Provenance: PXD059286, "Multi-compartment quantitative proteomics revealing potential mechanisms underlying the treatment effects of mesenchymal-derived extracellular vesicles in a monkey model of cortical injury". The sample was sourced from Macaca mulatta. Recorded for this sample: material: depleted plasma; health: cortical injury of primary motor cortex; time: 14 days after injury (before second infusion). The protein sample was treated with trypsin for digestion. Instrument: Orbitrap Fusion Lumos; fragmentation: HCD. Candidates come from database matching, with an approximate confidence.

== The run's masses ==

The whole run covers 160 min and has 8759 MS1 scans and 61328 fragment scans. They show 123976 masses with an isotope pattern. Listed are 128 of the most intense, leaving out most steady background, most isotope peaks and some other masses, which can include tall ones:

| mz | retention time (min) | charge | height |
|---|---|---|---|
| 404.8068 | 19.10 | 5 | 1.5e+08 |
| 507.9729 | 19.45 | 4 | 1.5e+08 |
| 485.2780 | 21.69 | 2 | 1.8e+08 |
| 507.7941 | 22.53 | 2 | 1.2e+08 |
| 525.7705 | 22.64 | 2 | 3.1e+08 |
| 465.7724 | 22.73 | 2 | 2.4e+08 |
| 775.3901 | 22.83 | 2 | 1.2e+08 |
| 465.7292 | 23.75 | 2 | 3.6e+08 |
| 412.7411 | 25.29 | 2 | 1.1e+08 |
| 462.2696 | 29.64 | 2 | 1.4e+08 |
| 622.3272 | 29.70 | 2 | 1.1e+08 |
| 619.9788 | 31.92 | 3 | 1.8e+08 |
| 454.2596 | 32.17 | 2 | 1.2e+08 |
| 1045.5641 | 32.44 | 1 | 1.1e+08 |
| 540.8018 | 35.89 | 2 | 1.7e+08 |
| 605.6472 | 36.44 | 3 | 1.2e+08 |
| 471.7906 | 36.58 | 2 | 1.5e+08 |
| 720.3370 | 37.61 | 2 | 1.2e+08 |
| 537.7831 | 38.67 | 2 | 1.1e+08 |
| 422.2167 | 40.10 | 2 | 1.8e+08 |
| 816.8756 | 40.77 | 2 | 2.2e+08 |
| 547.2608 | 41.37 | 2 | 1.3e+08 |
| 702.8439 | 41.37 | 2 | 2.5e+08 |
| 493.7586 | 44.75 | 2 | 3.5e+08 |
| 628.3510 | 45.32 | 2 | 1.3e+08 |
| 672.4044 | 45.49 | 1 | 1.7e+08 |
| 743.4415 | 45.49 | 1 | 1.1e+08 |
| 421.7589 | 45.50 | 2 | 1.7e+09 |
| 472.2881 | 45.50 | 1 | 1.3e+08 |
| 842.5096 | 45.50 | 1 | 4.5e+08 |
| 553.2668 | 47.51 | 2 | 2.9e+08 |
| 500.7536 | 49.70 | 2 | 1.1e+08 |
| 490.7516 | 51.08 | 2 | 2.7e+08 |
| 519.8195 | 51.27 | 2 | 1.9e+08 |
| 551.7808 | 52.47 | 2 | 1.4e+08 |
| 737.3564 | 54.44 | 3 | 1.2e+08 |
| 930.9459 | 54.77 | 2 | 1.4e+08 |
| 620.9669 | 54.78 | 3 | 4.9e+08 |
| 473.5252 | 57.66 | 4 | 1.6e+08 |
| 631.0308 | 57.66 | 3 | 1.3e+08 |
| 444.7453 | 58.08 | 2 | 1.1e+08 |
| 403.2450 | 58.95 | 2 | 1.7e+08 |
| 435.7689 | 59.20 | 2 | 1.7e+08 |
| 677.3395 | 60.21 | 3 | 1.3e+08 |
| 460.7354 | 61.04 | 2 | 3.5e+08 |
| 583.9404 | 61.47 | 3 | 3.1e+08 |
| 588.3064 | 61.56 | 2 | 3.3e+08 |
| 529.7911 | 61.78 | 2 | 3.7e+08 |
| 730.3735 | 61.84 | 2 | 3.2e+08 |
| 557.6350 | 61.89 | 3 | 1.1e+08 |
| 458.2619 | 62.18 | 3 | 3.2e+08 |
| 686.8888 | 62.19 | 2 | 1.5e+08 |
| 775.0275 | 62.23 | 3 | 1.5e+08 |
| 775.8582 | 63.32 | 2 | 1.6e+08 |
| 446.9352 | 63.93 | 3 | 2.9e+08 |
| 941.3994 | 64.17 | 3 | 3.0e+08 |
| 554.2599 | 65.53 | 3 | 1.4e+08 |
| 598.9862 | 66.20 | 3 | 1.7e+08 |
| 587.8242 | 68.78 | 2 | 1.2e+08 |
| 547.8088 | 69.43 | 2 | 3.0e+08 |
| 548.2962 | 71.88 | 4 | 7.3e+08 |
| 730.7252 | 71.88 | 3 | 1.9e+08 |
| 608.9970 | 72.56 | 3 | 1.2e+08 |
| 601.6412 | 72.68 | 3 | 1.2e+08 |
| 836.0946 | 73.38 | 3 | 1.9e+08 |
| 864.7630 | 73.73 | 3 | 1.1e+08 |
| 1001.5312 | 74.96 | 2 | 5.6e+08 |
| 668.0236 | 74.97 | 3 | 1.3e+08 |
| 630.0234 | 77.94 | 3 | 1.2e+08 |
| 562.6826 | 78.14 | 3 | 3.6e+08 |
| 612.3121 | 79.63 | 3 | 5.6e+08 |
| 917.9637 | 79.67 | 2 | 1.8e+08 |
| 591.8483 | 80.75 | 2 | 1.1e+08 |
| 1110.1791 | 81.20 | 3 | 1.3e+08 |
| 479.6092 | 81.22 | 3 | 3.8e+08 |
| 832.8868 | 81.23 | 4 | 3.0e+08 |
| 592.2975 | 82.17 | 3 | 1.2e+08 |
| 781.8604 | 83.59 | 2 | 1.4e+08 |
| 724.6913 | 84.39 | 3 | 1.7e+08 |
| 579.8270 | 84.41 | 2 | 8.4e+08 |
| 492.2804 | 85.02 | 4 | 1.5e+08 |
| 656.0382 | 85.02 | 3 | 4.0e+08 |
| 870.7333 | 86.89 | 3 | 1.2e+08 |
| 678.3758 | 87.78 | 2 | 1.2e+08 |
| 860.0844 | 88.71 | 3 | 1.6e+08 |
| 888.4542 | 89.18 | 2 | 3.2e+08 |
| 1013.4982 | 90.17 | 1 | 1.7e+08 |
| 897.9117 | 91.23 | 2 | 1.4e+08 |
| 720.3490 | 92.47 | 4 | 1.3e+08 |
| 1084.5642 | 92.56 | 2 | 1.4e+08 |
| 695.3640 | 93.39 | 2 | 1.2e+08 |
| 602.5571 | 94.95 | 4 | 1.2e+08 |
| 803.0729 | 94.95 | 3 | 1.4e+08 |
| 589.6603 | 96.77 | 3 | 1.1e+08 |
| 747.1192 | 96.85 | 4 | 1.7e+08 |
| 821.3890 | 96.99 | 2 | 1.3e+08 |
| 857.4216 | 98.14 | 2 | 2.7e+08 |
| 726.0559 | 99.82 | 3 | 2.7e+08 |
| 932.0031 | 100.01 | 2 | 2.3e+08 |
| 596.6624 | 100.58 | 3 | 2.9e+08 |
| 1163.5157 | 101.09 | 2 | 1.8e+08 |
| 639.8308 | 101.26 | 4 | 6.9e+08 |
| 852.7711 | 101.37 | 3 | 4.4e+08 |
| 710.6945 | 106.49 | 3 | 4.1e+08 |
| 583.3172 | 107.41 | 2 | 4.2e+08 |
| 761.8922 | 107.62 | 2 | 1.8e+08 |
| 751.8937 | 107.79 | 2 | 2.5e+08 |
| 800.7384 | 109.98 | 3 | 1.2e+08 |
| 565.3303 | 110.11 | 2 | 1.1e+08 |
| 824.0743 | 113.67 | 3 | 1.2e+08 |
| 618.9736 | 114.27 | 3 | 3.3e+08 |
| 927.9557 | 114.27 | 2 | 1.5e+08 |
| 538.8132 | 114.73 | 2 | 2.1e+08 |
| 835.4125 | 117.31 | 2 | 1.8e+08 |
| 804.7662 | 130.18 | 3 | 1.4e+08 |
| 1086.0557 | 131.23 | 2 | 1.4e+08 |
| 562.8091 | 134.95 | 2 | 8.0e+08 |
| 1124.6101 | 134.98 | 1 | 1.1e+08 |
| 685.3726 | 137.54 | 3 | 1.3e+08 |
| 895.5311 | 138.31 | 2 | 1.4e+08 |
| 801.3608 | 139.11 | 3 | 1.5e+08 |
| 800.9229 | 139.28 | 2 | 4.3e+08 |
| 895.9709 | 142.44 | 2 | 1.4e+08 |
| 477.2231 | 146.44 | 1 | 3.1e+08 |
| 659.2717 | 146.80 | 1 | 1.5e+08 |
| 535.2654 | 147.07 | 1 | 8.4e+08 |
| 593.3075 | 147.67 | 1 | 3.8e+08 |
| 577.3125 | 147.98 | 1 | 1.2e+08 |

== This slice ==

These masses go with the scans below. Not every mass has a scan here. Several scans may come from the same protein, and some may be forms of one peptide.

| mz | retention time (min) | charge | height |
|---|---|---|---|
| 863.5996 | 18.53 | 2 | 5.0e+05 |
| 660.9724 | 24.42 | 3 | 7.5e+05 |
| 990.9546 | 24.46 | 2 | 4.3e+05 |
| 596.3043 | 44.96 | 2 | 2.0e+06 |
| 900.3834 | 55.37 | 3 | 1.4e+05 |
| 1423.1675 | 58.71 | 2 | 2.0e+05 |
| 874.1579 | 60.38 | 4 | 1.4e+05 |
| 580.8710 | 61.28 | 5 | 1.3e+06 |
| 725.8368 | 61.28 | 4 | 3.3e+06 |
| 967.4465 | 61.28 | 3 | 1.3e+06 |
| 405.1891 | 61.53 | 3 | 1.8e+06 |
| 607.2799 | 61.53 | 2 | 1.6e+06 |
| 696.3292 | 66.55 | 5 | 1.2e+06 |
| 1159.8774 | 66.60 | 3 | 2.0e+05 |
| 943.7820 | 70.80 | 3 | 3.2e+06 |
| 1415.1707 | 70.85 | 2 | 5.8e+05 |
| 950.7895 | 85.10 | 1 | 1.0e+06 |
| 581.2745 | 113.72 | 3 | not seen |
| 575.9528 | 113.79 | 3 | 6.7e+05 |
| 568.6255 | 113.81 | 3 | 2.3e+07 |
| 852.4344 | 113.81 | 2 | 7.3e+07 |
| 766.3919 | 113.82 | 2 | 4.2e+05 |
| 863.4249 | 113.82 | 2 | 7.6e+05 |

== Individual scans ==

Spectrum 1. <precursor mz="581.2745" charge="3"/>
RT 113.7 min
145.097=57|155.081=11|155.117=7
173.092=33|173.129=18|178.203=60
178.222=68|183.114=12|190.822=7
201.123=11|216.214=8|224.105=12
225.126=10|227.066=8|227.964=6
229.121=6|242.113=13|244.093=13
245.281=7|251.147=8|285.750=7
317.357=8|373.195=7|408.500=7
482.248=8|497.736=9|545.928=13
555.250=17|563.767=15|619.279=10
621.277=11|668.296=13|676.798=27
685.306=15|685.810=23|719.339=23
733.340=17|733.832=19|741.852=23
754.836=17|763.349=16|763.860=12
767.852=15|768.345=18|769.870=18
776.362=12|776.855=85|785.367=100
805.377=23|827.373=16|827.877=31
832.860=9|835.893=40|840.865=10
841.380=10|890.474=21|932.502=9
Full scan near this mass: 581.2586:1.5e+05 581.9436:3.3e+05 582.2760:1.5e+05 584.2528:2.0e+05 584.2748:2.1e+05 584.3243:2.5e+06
Fragment matches:
  785.367 y13++
  776.855 y13-NH3++
  145.097 a2+
  835.893 y14++
  173.092 b2+
  827.877 y14-NH3++ 13C
  676.798 y11-NH3++
  685.810 y11++ 13C
  741.852 y12++
  805.377 b14++
  173.129 int. SI-CO
  555.250 y9-NH3++
  733.340 y12-NH3++
  827.373 y14-NH3++
  563.767 y9++
  685.306 y11++
  244.093 int. QD
  242.113 b3-H2O+
  183.114 int. SI-H2O
  776.362 y13-H2O++
  155.081 b2-H2O+
  201.123 int. SI
  621.277 y10++
  841.380 y7+
Candidates, best first:
#1 ATSIQDWVQKTIAEN with a calcium ion in place of two protons (+37.947 Da) (unlocalised) | 90%

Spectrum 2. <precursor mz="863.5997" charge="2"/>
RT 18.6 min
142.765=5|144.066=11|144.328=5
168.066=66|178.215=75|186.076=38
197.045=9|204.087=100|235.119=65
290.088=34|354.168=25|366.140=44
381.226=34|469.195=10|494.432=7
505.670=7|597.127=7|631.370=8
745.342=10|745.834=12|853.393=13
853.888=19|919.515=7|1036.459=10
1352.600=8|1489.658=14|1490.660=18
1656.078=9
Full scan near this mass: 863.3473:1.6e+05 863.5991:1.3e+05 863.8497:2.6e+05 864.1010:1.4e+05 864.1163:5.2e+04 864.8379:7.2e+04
Fragment matches: none made
Candidates, best first: unidentified

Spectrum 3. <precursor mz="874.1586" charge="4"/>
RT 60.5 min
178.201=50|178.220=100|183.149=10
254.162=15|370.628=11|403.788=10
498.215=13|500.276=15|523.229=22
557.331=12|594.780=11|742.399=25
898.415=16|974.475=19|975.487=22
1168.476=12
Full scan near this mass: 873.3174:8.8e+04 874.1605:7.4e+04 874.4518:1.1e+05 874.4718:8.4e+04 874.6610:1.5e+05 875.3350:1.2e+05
Fragment matches:
  523.229 b9++
  974.475 y17++
  898.415 b8+
  254.162 b2+
  557.331 y5+
Candidates, best first:
#1 RPHETGGYM[Oxidation]LEC[Carbamidomethyl]VC[Carbamidomethyl]LGNGKGEWTC[Carbamidomethyl]KPIAEK | 60%

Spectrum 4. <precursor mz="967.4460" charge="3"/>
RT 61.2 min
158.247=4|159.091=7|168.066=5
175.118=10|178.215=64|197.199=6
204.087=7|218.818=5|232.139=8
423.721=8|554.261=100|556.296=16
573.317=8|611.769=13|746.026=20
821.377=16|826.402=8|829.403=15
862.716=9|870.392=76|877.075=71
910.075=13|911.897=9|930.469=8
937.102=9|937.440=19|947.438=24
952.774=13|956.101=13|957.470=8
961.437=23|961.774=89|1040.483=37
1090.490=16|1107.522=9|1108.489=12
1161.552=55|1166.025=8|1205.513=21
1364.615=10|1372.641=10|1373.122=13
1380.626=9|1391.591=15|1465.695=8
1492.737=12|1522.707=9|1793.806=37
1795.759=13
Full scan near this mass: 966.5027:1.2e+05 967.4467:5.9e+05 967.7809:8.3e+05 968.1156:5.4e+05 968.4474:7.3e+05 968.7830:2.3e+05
Fragment matches:
  554.261 y10++
  961.774 prec-NH3+++
  870.392 y15++
  877.075 y22+++
  1161.552 b10+
  1040.483 y18++
  1793.806 b15+
  961.437 prec-H2O+++
  1205.513 y11-NH3+
  556.296 y6-NH3+
  1090.490 y10-NH3+
  821.377 b7+
  829.403 y8-NH3+
  1391.591 y12-NH3+
  611.769 y11++
  1492.737 b13+
  175.118 y1+
  1372.641 y23++
  1107.522 y10+
  232.139 y2+
  423.721 y8++
  573.317 y6+
  930.469 y9-NH3+
  159.091 Imm-W
Candidates, best first:
#1 VGDTYERPKDSMIWDC[Carbamidomethyl]TC[Carbamidomethyl]IGAGRGR | 90%

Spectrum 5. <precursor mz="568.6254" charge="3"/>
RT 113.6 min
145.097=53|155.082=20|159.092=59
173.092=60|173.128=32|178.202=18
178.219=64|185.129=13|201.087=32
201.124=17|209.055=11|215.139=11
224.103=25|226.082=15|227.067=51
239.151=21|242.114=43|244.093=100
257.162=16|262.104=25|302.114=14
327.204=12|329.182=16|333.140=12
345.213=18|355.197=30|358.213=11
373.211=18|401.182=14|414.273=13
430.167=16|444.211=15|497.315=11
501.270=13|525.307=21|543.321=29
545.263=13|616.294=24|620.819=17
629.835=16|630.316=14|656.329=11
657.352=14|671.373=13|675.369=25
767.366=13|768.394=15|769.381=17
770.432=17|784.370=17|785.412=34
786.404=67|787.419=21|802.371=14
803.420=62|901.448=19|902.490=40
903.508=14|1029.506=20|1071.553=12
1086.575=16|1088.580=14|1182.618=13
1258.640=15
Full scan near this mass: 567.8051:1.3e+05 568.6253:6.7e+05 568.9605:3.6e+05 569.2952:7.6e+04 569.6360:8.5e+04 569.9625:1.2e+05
Against scan 1, the neutral mass is about 37.95 Da lighter. Recurring here: that scan's b2+. Shifted by that mass, divided by the ion's charge: that scan's b14++ to 786.404, y7+ to 803.420.
Fragment matches:
  244.093 y2-H2O+
  786.404 b14++
  803.420 y7+
  173.092 b2+
  159.092 Imm-W
  145.097 a2+
  242.114 b3-H2O+
  902.490 y8+
  785.412 y7-H2O+
  173.128 int. SI-CO
  201.087 int. AE
  355.197 b4-H2O+
  675.369 y6+
  262.104 y2+
  616.294 b6+
  1029.506 b9+
  155.082 b2-H2O+
  901.448 b8+
  345.213 a4+
  373.211 b4+
  620.819 b11-H2O++
  201.124 int. SI
  784.370 b7-H2O+
  329.182 y6-H2O++
  257.162 int. QK
  629.835 b11++
  1258.640 b11+
  444.211 int. SIQD
  401.182 int. DWV
  302.114 int. DW
  657.352 y6-H2O+
  802.371 b7+
  1088.580 y9+
  185.129 int. IA
  501.270 b5+
  414.273 int. KTIA
  1071.553 y9-NH3+
  333.140 y3+
  215.139 int. TI
Candidates, best first:
#1 ATSIQDWVQKTIAEN | 99%

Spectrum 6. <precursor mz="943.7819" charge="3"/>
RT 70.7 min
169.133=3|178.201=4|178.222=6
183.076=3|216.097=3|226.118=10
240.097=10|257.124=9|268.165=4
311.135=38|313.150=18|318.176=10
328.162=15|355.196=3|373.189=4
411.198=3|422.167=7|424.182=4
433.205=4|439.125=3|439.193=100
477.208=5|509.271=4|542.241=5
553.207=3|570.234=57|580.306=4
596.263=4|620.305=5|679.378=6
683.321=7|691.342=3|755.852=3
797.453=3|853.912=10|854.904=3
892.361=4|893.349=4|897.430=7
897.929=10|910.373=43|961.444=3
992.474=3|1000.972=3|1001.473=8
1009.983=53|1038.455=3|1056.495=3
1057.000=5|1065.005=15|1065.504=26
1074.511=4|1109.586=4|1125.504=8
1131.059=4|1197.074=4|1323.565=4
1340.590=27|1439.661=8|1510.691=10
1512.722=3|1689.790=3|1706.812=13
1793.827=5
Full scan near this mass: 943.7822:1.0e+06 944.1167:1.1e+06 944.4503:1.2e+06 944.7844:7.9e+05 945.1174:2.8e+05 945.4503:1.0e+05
Fragment matches:
  439.193 b4+
  570.234 b5+
  1009.983 y19++
  910.373 y8+
  311.135 b3+
  1340.590 y12+
  1065.504 y20-NH3++
  313.150 int. PQS
  1065.005 y20-H2O++
  328.162 int. AQQ
  1706.812 y16+
  853.912 y16++
  1510.691 y14+
  226.118 int. QP
  318.176 y3+
  897.929 y17++ 13C
  257.124 int. QQ
  1439.661 y13+
  1125.504 y10+
  1001.473 y19-NH3++
  897.430 y17++
  422.167 b4-NH3+
  683.321 b6+
  1793.827 y17+
  542.241 a5+
  893.349 y8-NH3+
  433.205 y4+
  509.271 int. PQSPV
  1323.565 y12-NH3+
  580.306 int. PQSPVA
  268.165 int. PVA
  373.189 int. QMI
  892.361 y8-H2O+
  596.263 y5+
  1038.455 y9+
  411.198 a4+
  755.852 y14++
  553.207 b5-NH3+
  355.196 int. SPVA
  1000.972 y19-H2O++
  439.125 int. C[Carbamidomethyl]YD
  183.076 b2+
  216.097 int. QS
  1689.790 y16-NH3+
  961.444 y18++
Candidates, best first:
#1 [Gln->pyro-Glu]-QAQQMIQPQSPVAVSQSKPGC[Carbamidomethyl]YDNGK | 99%

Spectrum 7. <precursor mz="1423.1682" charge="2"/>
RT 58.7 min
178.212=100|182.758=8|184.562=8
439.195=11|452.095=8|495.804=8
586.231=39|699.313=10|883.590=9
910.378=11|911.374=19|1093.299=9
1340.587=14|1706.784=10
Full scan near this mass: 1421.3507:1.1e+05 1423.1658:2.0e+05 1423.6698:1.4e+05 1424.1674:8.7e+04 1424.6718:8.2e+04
Relative to scan 6, this peptide measures about 16.00 Da heavier. Shared peaks include that scan's b4+, y8+ and y12+. Moved by the same mass: that scan's b5+ to 586.231, b6+ to 699.313.
Fragment matches:
  586.231 b5+
  1340.587 y12+
  910.378 y8+
  439.195 b4+
  699.313 b6+
Candidates, best first:
#1 [Gln->pyro-Glu]-QAQQM[Oxidation]IQPQSPVAVSQSKPGC[Carbamidomethyl]YDNGK | 60%

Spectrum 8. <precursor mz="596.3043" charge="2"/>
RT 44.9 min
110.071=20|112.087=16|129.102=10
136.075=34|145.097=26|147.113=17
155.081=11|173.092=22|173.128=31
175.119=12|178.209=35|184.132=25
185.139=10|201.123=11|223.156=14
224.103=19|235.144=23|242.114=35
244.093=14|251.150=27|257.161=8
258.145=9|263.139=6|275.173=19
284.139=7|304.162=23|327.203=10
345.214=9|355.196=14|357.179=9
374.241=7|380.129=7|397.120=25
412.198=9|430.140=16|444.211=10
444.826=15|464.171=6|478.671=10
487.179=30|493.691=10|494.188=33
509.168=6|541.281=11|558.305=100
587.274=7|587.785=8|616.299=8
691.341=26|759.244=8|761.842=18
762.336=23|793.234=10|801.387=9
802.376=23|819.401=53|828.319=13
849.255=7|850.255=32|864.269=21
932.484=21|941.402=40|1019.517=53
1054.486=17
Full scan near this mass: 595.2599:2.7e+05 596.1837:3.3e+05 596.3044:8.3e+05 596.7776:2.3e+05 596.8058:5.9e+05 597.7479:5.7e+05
Fragment matches:
  558.305 y4-H2O+
  819.401 y6+
  1019.517 y8+
  242.114 b3-H2O+
  145.097 a2+
  691.341 y5+
  802.376 y6-NH3+
  173.092 b2+
  932.484 y7+
  275.173 y2+
  147.113 y1+
  355.196 b4-H2O+
  155.081 b2-H2O+
  444.211 int. SIQD
  129.102 y1-H2O+
  258.145 y2-NH3+
  801.387 y6-H2O+
  357.179 int. IQD
  616.299 b6+
  587.785 prec-NH3++
  257.161 y2-H2O+
  374.241 y3+
Candidates, best first:
#1 ATSIQDW[Oxidation]VQK | 90%

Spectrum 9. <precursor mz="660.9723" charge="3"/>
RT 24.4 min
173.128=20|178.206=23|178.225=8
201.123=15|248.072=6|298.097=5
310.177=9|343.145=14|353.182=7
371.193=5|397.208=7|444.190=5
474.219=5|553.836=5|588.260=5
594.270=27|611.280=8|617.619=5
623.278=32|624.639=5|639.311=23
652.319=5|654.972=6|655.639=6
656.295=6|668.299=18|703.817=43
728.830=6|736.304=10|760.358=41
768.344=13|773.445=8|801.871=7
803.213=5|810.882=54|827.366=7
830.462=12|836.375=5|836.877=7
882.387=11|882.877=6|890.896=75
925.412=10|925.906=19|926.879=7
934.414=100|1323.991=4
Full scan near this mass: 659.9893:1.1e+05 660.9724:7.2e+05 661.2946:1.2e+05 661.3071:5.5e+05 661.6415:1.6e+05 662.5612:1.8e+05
Fragment matches:
  934.414 y16++
  890.896 y15++
  810.882 y14++
  703.817 y12++
  760.358 b7+
  623.278 y16+++
  594.270 y15+++
  639.311 y6+
  173.128 a2+
  925.906 y16-NH3++
  668.299 y11++
  201.123 b2+
  343.145 b3-H2O+
  768.344 y7+
  882.387 y15-NH3++
  925.412 y16-H2O++
  310.177 y2+
  611.280 y10++
  827.366 b15-H2O++
  836.877 b15++ 13C
  801.871 y14-H2O++
  397.208 y3+
  654.972 prec-H2O+++
  248.072 int. SC[Carbamidomethyl]
  728.830 b13++
  836.375 b15++
  298.097 int. C[Carbamidomethyl]H
  444.190 b4-H2O+
Candidates, best first:
#1 ISC[Carbamidomethyl]TIANRC[Carbamidomethyl]HEGGQSYK | 99%

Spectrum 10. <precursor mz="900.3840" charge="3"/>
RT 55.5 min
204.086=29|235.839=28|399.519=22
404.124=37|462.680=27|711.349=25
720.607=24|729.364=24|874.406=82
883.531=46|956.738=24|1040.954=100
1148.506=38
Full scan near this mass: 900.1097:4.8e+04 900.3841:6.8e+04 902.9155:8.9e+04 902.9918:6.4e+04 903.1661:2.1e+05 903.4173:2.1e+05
Fragment matches:
  1040.954 y17++
  874.406 y7+
  1148.506 y19++
  404.124 b3+
  711.349 y6+
Candidates, best first:
#1 NC[Carbamidomethyl]ESKPEAEETC[Carbamidomethyl]FDKYTGNTYR | 60%

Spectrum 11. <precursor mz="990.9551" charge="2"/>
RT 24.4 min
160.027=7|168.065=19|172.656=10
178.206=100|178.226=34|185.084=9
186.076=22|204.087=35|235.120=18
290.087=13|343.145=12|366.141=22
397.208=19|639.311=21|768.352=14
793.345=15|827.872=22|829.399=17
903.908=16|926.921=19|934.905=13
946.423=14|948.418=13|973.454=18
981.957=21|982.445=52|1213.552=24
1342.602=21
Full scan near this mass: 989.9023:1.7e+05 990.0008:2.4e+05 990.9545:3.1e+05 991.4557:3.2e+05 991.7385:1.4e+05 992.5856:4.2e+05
Same neutral mass as scan 9, in a different charge state and at about the same time. Recurring here: that scan's y3+, y6+ and y7+.
Fragment matches:
  982.445 prec-NH3++
  1213.552 b10+
  981.957 prec-H2O++
  1342.602 b11+
  639.311 y6+
  397.208 y3+
  768.352 y7+
  343.145 b3-H2O+
Candidates, best first:
#1 ISC[Carbamidomethyl]TIANRC[Carbamidomethyl]HEGGQSYK | 60%

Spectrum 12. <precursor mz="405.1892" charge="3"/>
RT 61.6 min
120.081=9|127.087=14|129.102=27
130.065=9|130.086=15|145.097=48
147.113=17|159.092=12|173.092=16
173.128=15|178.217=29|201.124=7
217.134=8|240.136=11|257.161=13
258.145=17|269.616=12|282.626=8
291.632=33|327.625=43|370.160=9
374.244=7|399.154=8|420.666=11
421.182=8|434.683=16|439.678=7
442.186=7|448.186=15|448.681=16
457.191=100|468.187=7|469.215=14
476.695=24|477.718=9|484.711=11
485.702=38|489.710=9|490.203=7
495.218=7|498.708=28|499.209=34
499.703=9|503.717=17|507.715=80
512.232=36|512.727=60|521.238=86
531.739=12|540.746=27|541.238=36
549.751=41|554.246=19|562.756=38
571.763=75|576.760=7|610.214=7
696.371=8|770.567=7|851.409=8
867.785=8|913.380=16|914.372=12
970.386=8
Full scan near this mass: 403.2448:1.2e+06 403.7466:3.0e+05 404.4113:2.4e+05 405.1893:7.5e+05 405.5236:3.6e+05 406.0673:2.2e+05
Relative to scan 1, the neutral mass is about 528.26 Da lighter. The peaks in common include that scan's b2+. Shifted by that mass, divided by the ion's charge: scan 1's y11++ to 421.182 (y6++ here), y12++ to 477.718 (y7++ here), y13++ to 521.238 (y8++ here), y14++ to 571.763 (y9++ here).
Fragment matches:
  521.238 y8++
  571.763 y9++
  512.727 y8-NH3++
  145.097 a2+
  562.756 y9-H2O++
  512.232 y8-H2O++
  129.102 y1-H2O+
  258.145 y2-NH3+
  147.113 y1+
  173.092 b2+
  130.086 y1-NH3+
  469.215 y7-NH3++
  257.161 y2-H2O+
  159.092 Imm-W
  477.718 y7++
  421.182 y6++
  374.244 y3+
Candidates, best first:
#1 ATSIQDWVQK, carrying a calcium ion in place of two protons (+37.947 Da) at an undetermined site | 90%

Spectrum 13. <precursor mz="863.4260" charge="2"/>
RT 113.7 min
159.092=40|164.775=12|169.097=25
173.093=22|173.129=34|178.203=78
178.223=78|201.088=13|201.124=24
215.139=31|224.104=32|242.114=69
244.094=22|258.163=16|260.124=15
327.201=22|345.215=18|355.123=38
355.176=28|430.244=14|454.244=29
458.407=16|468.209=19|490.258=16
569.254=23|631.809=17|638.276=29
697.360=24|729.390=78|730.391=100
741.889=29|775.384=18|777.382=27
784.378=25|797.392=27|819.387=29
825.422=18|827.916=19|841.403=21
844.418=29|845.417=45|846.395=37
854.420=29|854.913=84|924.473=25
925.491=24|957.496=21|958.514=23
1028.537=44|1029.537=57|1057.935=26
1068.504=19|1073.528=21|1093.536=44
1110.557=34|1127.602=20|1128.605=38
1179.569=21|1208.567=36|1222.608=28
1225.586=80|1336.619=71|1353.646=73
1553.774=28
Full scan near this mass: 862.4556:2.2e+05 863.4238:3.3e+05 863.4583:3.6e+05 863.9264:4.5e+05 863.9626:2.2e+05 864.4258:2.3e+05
Compared with scan 5, the neutral mass is about 21.98 Da heavier. Recurring here: that scan's b2+. Moved by the same mass, divided by the ion's charge: that scan's b14++ to 797.392, y3+ to 355.123, y6+ to 697.360, y7+ to 825.422, y8+ to 924.473.
Fragment matches:
  854.913 prec-NH3++
  1225.586 y10+
  1353.646 y11+
  1336.619 y11-NH3+
  242.114 b3-H2O+
  1093.536 y9-NH3+
  159.092 Imm-W
  355.123 y3+
  1208.567 y10-NH3+
  173.129 int. SI-CO
  1110.557 y9+
  215.139 int. TI
  854.420 prec-H2O++
  819.387 y14-NH3++
  1553.774 y13+
  797.392 b14++
  777.382 y13++
  924.473 y8+
  784.378 b7-H2O+
  697.360 y6+
  201.124 int. SI
  569.254 y5+
  173.093 b2+
  244.094 int. QD
  827.916 y14++
  468.209 y4+
  825.422 y7+
  260.124 b3+
Candidates, best first:
#1 ATSIQDWVQKTIAEN, carrying a sodium ion in place of a proton (+21.982 Da) at an undetermined site | 90%

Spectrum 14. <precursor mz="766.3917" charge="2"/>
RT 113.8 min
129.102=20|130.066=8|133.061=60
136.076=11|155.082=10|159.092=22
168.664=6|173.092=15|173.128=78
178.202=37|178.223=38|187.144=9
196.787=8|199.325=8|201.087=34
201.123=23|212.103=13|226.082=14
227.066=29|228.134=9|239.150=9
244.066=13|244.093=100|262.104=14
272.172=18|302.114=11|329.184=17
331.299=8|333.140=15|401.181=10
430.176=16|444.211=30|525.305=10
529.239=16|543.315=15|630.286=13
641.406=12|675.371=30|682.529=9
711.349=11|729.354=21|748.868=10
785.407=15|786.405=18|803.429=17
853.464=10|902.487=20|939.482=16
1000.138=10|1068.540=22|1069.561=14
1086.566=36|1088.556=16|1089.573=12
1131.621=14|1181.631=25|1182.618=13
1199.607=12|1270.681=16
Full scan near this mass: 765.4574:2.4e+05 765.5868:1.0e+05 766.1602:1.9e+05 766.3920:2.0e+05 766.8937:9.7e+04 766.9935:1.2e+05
Relative to scan 5, the neutral mass is about 172.09 Da lighter. The two peak together, so the shorter may have broken off the longer in the ion source. Recurring here: scan 5's y2+, y3+, y6+, y7+ and y8+. Moved by the same mass: scan 5's b4+ to 201.123 (b2+ here), b5+ to 329.184 (b3+ here), b6+ to 444.211 (b4+ here), b7+ to 630.286 (b5+ here), b8+ to 729.354 (b6+ here).
Fragment matches:
  244.093 y2-H2O+
  173.128 a2+
  133.061 y1+
  1086.566 b9+
  201.087 int. AE
  444.211 b4+
  675.371 y6+
  1181.631 b10-H2O+
  201.123 b2+
  159.092 Imm-W
  1068.540 b9-H2O+
  729.354 b6+
  902.487 y8+
  786.405 y7-NH3+
  329.184 b3+
  803.429 y7+
  529.239 int. QDWV
  1270.681 b11+
  1088.556 y9+
  333.140 y3+
  785.407 y7-H2O+
  173.092 int. AE-CO
  262.104 y2+
  630.286 b5+
  1182.618 b10-NH3+
  711.349 b6-H2O+
  302.114 int. DW
  401.181 int. DWV
  228.134 int. VQ
Candidates, best first:
#1 SIQDWVQKTIAEN | 99%

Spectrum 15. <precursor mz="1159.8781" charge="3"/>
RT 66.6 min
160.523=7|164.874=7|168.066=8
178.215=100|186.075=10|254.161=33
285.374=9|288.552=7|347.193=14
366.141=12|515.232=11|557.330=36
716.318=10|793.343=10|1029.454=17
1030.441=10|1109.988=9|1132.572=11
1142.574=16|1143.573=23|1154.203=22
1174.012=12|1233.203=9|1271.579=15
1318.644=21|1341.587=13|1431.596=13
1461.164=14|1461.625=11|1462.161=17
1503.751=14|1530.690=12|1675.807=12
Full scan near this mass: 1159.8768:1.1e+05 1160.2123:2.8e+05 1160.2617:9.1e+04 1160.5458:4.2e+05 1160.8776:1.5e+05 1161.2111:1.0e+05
Fragment matches:
  557.330 y5+
  254.161 b2+
  1154.203 prec-NH3+++
  1318.644 y11+
  1029.454 b9+
  1271.579 b11+
  347.193 y3+
  1503.751 y13+
  1461.164 b25++
  1431.596 b12+
  1530.690 b13+
  1132.572 y9+
  515.232 b9++
  716.318 b12++
Candidates, best first:
#1 RPHETGGYMLEC[Carbamidomethyl]VC[Carbamidomethyl]LGNGKGEWTC[Carbamidomethyl]KPIAEK | 90%

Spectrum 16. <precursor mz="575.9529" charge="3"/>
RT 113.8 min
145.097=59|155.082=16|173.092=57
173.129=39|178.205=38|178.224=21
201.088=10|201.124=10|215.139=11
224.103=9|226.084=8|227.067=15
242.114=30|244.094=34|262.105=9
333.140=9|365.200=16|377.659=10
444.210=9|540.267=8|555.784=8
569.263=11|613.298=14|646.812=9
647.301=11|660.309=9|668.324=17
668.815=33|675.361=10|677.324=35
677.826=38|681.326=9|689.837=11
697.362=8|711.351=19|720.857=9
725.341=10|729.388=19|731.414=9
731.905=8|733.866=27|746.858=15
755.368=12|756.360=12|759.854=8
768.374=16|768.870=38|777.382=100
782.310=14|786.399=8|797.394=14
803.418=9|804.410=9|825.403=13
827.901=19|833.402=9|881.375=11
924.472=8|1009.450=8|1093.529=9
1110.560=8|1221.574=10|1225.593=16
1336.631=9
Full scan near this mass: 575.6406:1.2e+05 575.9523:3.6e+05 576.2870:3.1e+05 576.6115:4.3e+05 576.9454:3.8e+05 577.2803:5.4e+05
The same neutral mass and time as scan 13, whose y5+, y6+, y7+, y8+, y9+, y10+, y13++ and y14++ recur. So this is probably the same peptide, though this scan can't settle it alone.
Fragment matches: none made
Candidates, best first: no confident match

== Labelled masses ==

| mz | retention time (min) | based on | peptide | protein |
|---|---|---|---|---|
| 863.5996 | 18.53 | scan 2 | not assigned | - |
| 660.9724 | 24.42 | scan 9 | ISC[Carbamidomethyl]TIANRC[Carbamidomethyl]HEGGQSYK | FN1 |
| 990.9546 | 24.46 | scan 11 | ISC[Carbamidomethyl]TIANRC[Carbamidomethyl]HEGGQSYK (uncertain) | FN1, if the peptide is right |
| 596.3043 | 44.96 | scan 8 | ATSIQDW[Oxidation]VQK | DHODH |
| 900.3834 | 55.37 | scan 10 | NC[Carbamidomethyl]ESKPEAEETC[Carbamidomethyl]FDKYTGNTYR (uncertain) | FN1, if the peptide is right |
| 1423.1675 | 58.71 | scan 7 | [Gln->pyro-Glu]-QAQQM[Oxidation]IQPQSPVAVSQSKPGC[Carbamidomethyl]YDNGK (uncertain) | FN1, if the peptide is right |
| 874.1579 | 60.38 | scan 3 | RPHETGGYM[Oxidation]LEC[Carbamidomethyl]VC[Carbamidomethyl]LGNGKGEWTC[Carbamidomethyl]KPIAEK (uncertain) | FN1, if the peptide is right |
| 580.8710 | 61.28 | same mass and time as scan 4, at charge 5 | VGDTYERPKDSMIWDC[Carbamidomethyl]TC[Carbamidomethyl]IGAGRGR | FN1 |
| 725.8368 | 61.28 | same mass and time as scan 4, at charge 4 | VGDTYERPKDSMIWDC[Carbamidomethyl]TC[Carbamidomethyl]IGAGRGR | FN1 |
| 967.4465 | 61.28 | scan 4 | VGDTYERPKDSMIWDC[Carbamidomethyl]TC[Carbamidomethyl]IGAGRGR | FN1 |
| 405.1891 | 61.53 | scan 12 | ATSIQDWVQK + a calcium ion in place of two protons (+37.947 Da) (site open) | DHODH |
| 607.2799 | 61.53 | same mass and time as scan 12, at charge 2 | ATSIQDWVQK plus a calcium ion in place of two protons (+37.947 Da), site not determined | DHODH |
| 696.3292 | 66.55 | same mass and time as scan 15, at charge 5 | RPHETGGYMLEC[Carbamidomethyl]VC[Carbamidomethyl]LGNGKGEWTC[Carbamidomethyl]KPIAEK | FN1 |
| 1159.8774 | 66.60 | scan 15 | RPHETGGYMLEC[Carbamidomethyl]VC[Carbamidomethyl]LGNGKGEWTC[Carbamidomethyl]KPIAEK | FN1 |
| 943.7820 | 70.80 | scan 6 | [Gln->pyro-Glu]-QAQQMIQPQSPVAVSQSKPGC[Carbamidomethyl]YDNGK | FN1 |
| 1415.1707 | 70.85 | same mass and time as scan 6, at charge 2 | [Gln->pyro-Glu]-QAQQMIQPQSPVAVSQSKPGC[Carbamidomethyl]YDNGK | FN1 |
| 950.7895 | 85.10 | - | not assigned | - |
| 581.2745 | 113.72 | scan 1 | ATSIQDWVQKTIAEN plus a calcium ion in place of two protons (+37.947 Da), site not determined | DHODH |
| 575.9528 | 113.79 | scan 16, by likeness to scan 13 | ATSIQDWVQKTIAEN with a sodium ion in place of a proton (+21.982 Da) (unlocalised) | DHODH |
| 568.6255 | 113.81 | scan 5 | ATSIQDWVQKTIAEN | DHODH |
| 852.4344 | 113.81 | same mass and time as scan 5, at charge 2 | ATSIQDWVQKTIAEN | DHODH |
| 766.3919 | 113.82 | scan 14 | SIQDWVQKTIAEN | DHODH |
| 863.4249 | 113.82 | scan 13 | ATSIQDWVQKTIAEN, carrying a sodium ion in place of a proton (+21.982 Da) at an undetermined site | DHODH |

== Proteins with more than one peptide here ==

- Scans 1, 5, 8, 12, 13 and 14: 3 peptides of Haptoglobin (DHODH, F6Z0R5). These scans cover residues 334-348 of its 348 residues.
- Scans 4, 6, 9 and 15: 4 peptides of Fibronectin (FN1, G7N8U7). These scans cover residues 32-57, 108-149 and 156-185 of its 2477 residues. Scans 3, 7, 10 and 11 may belong here too.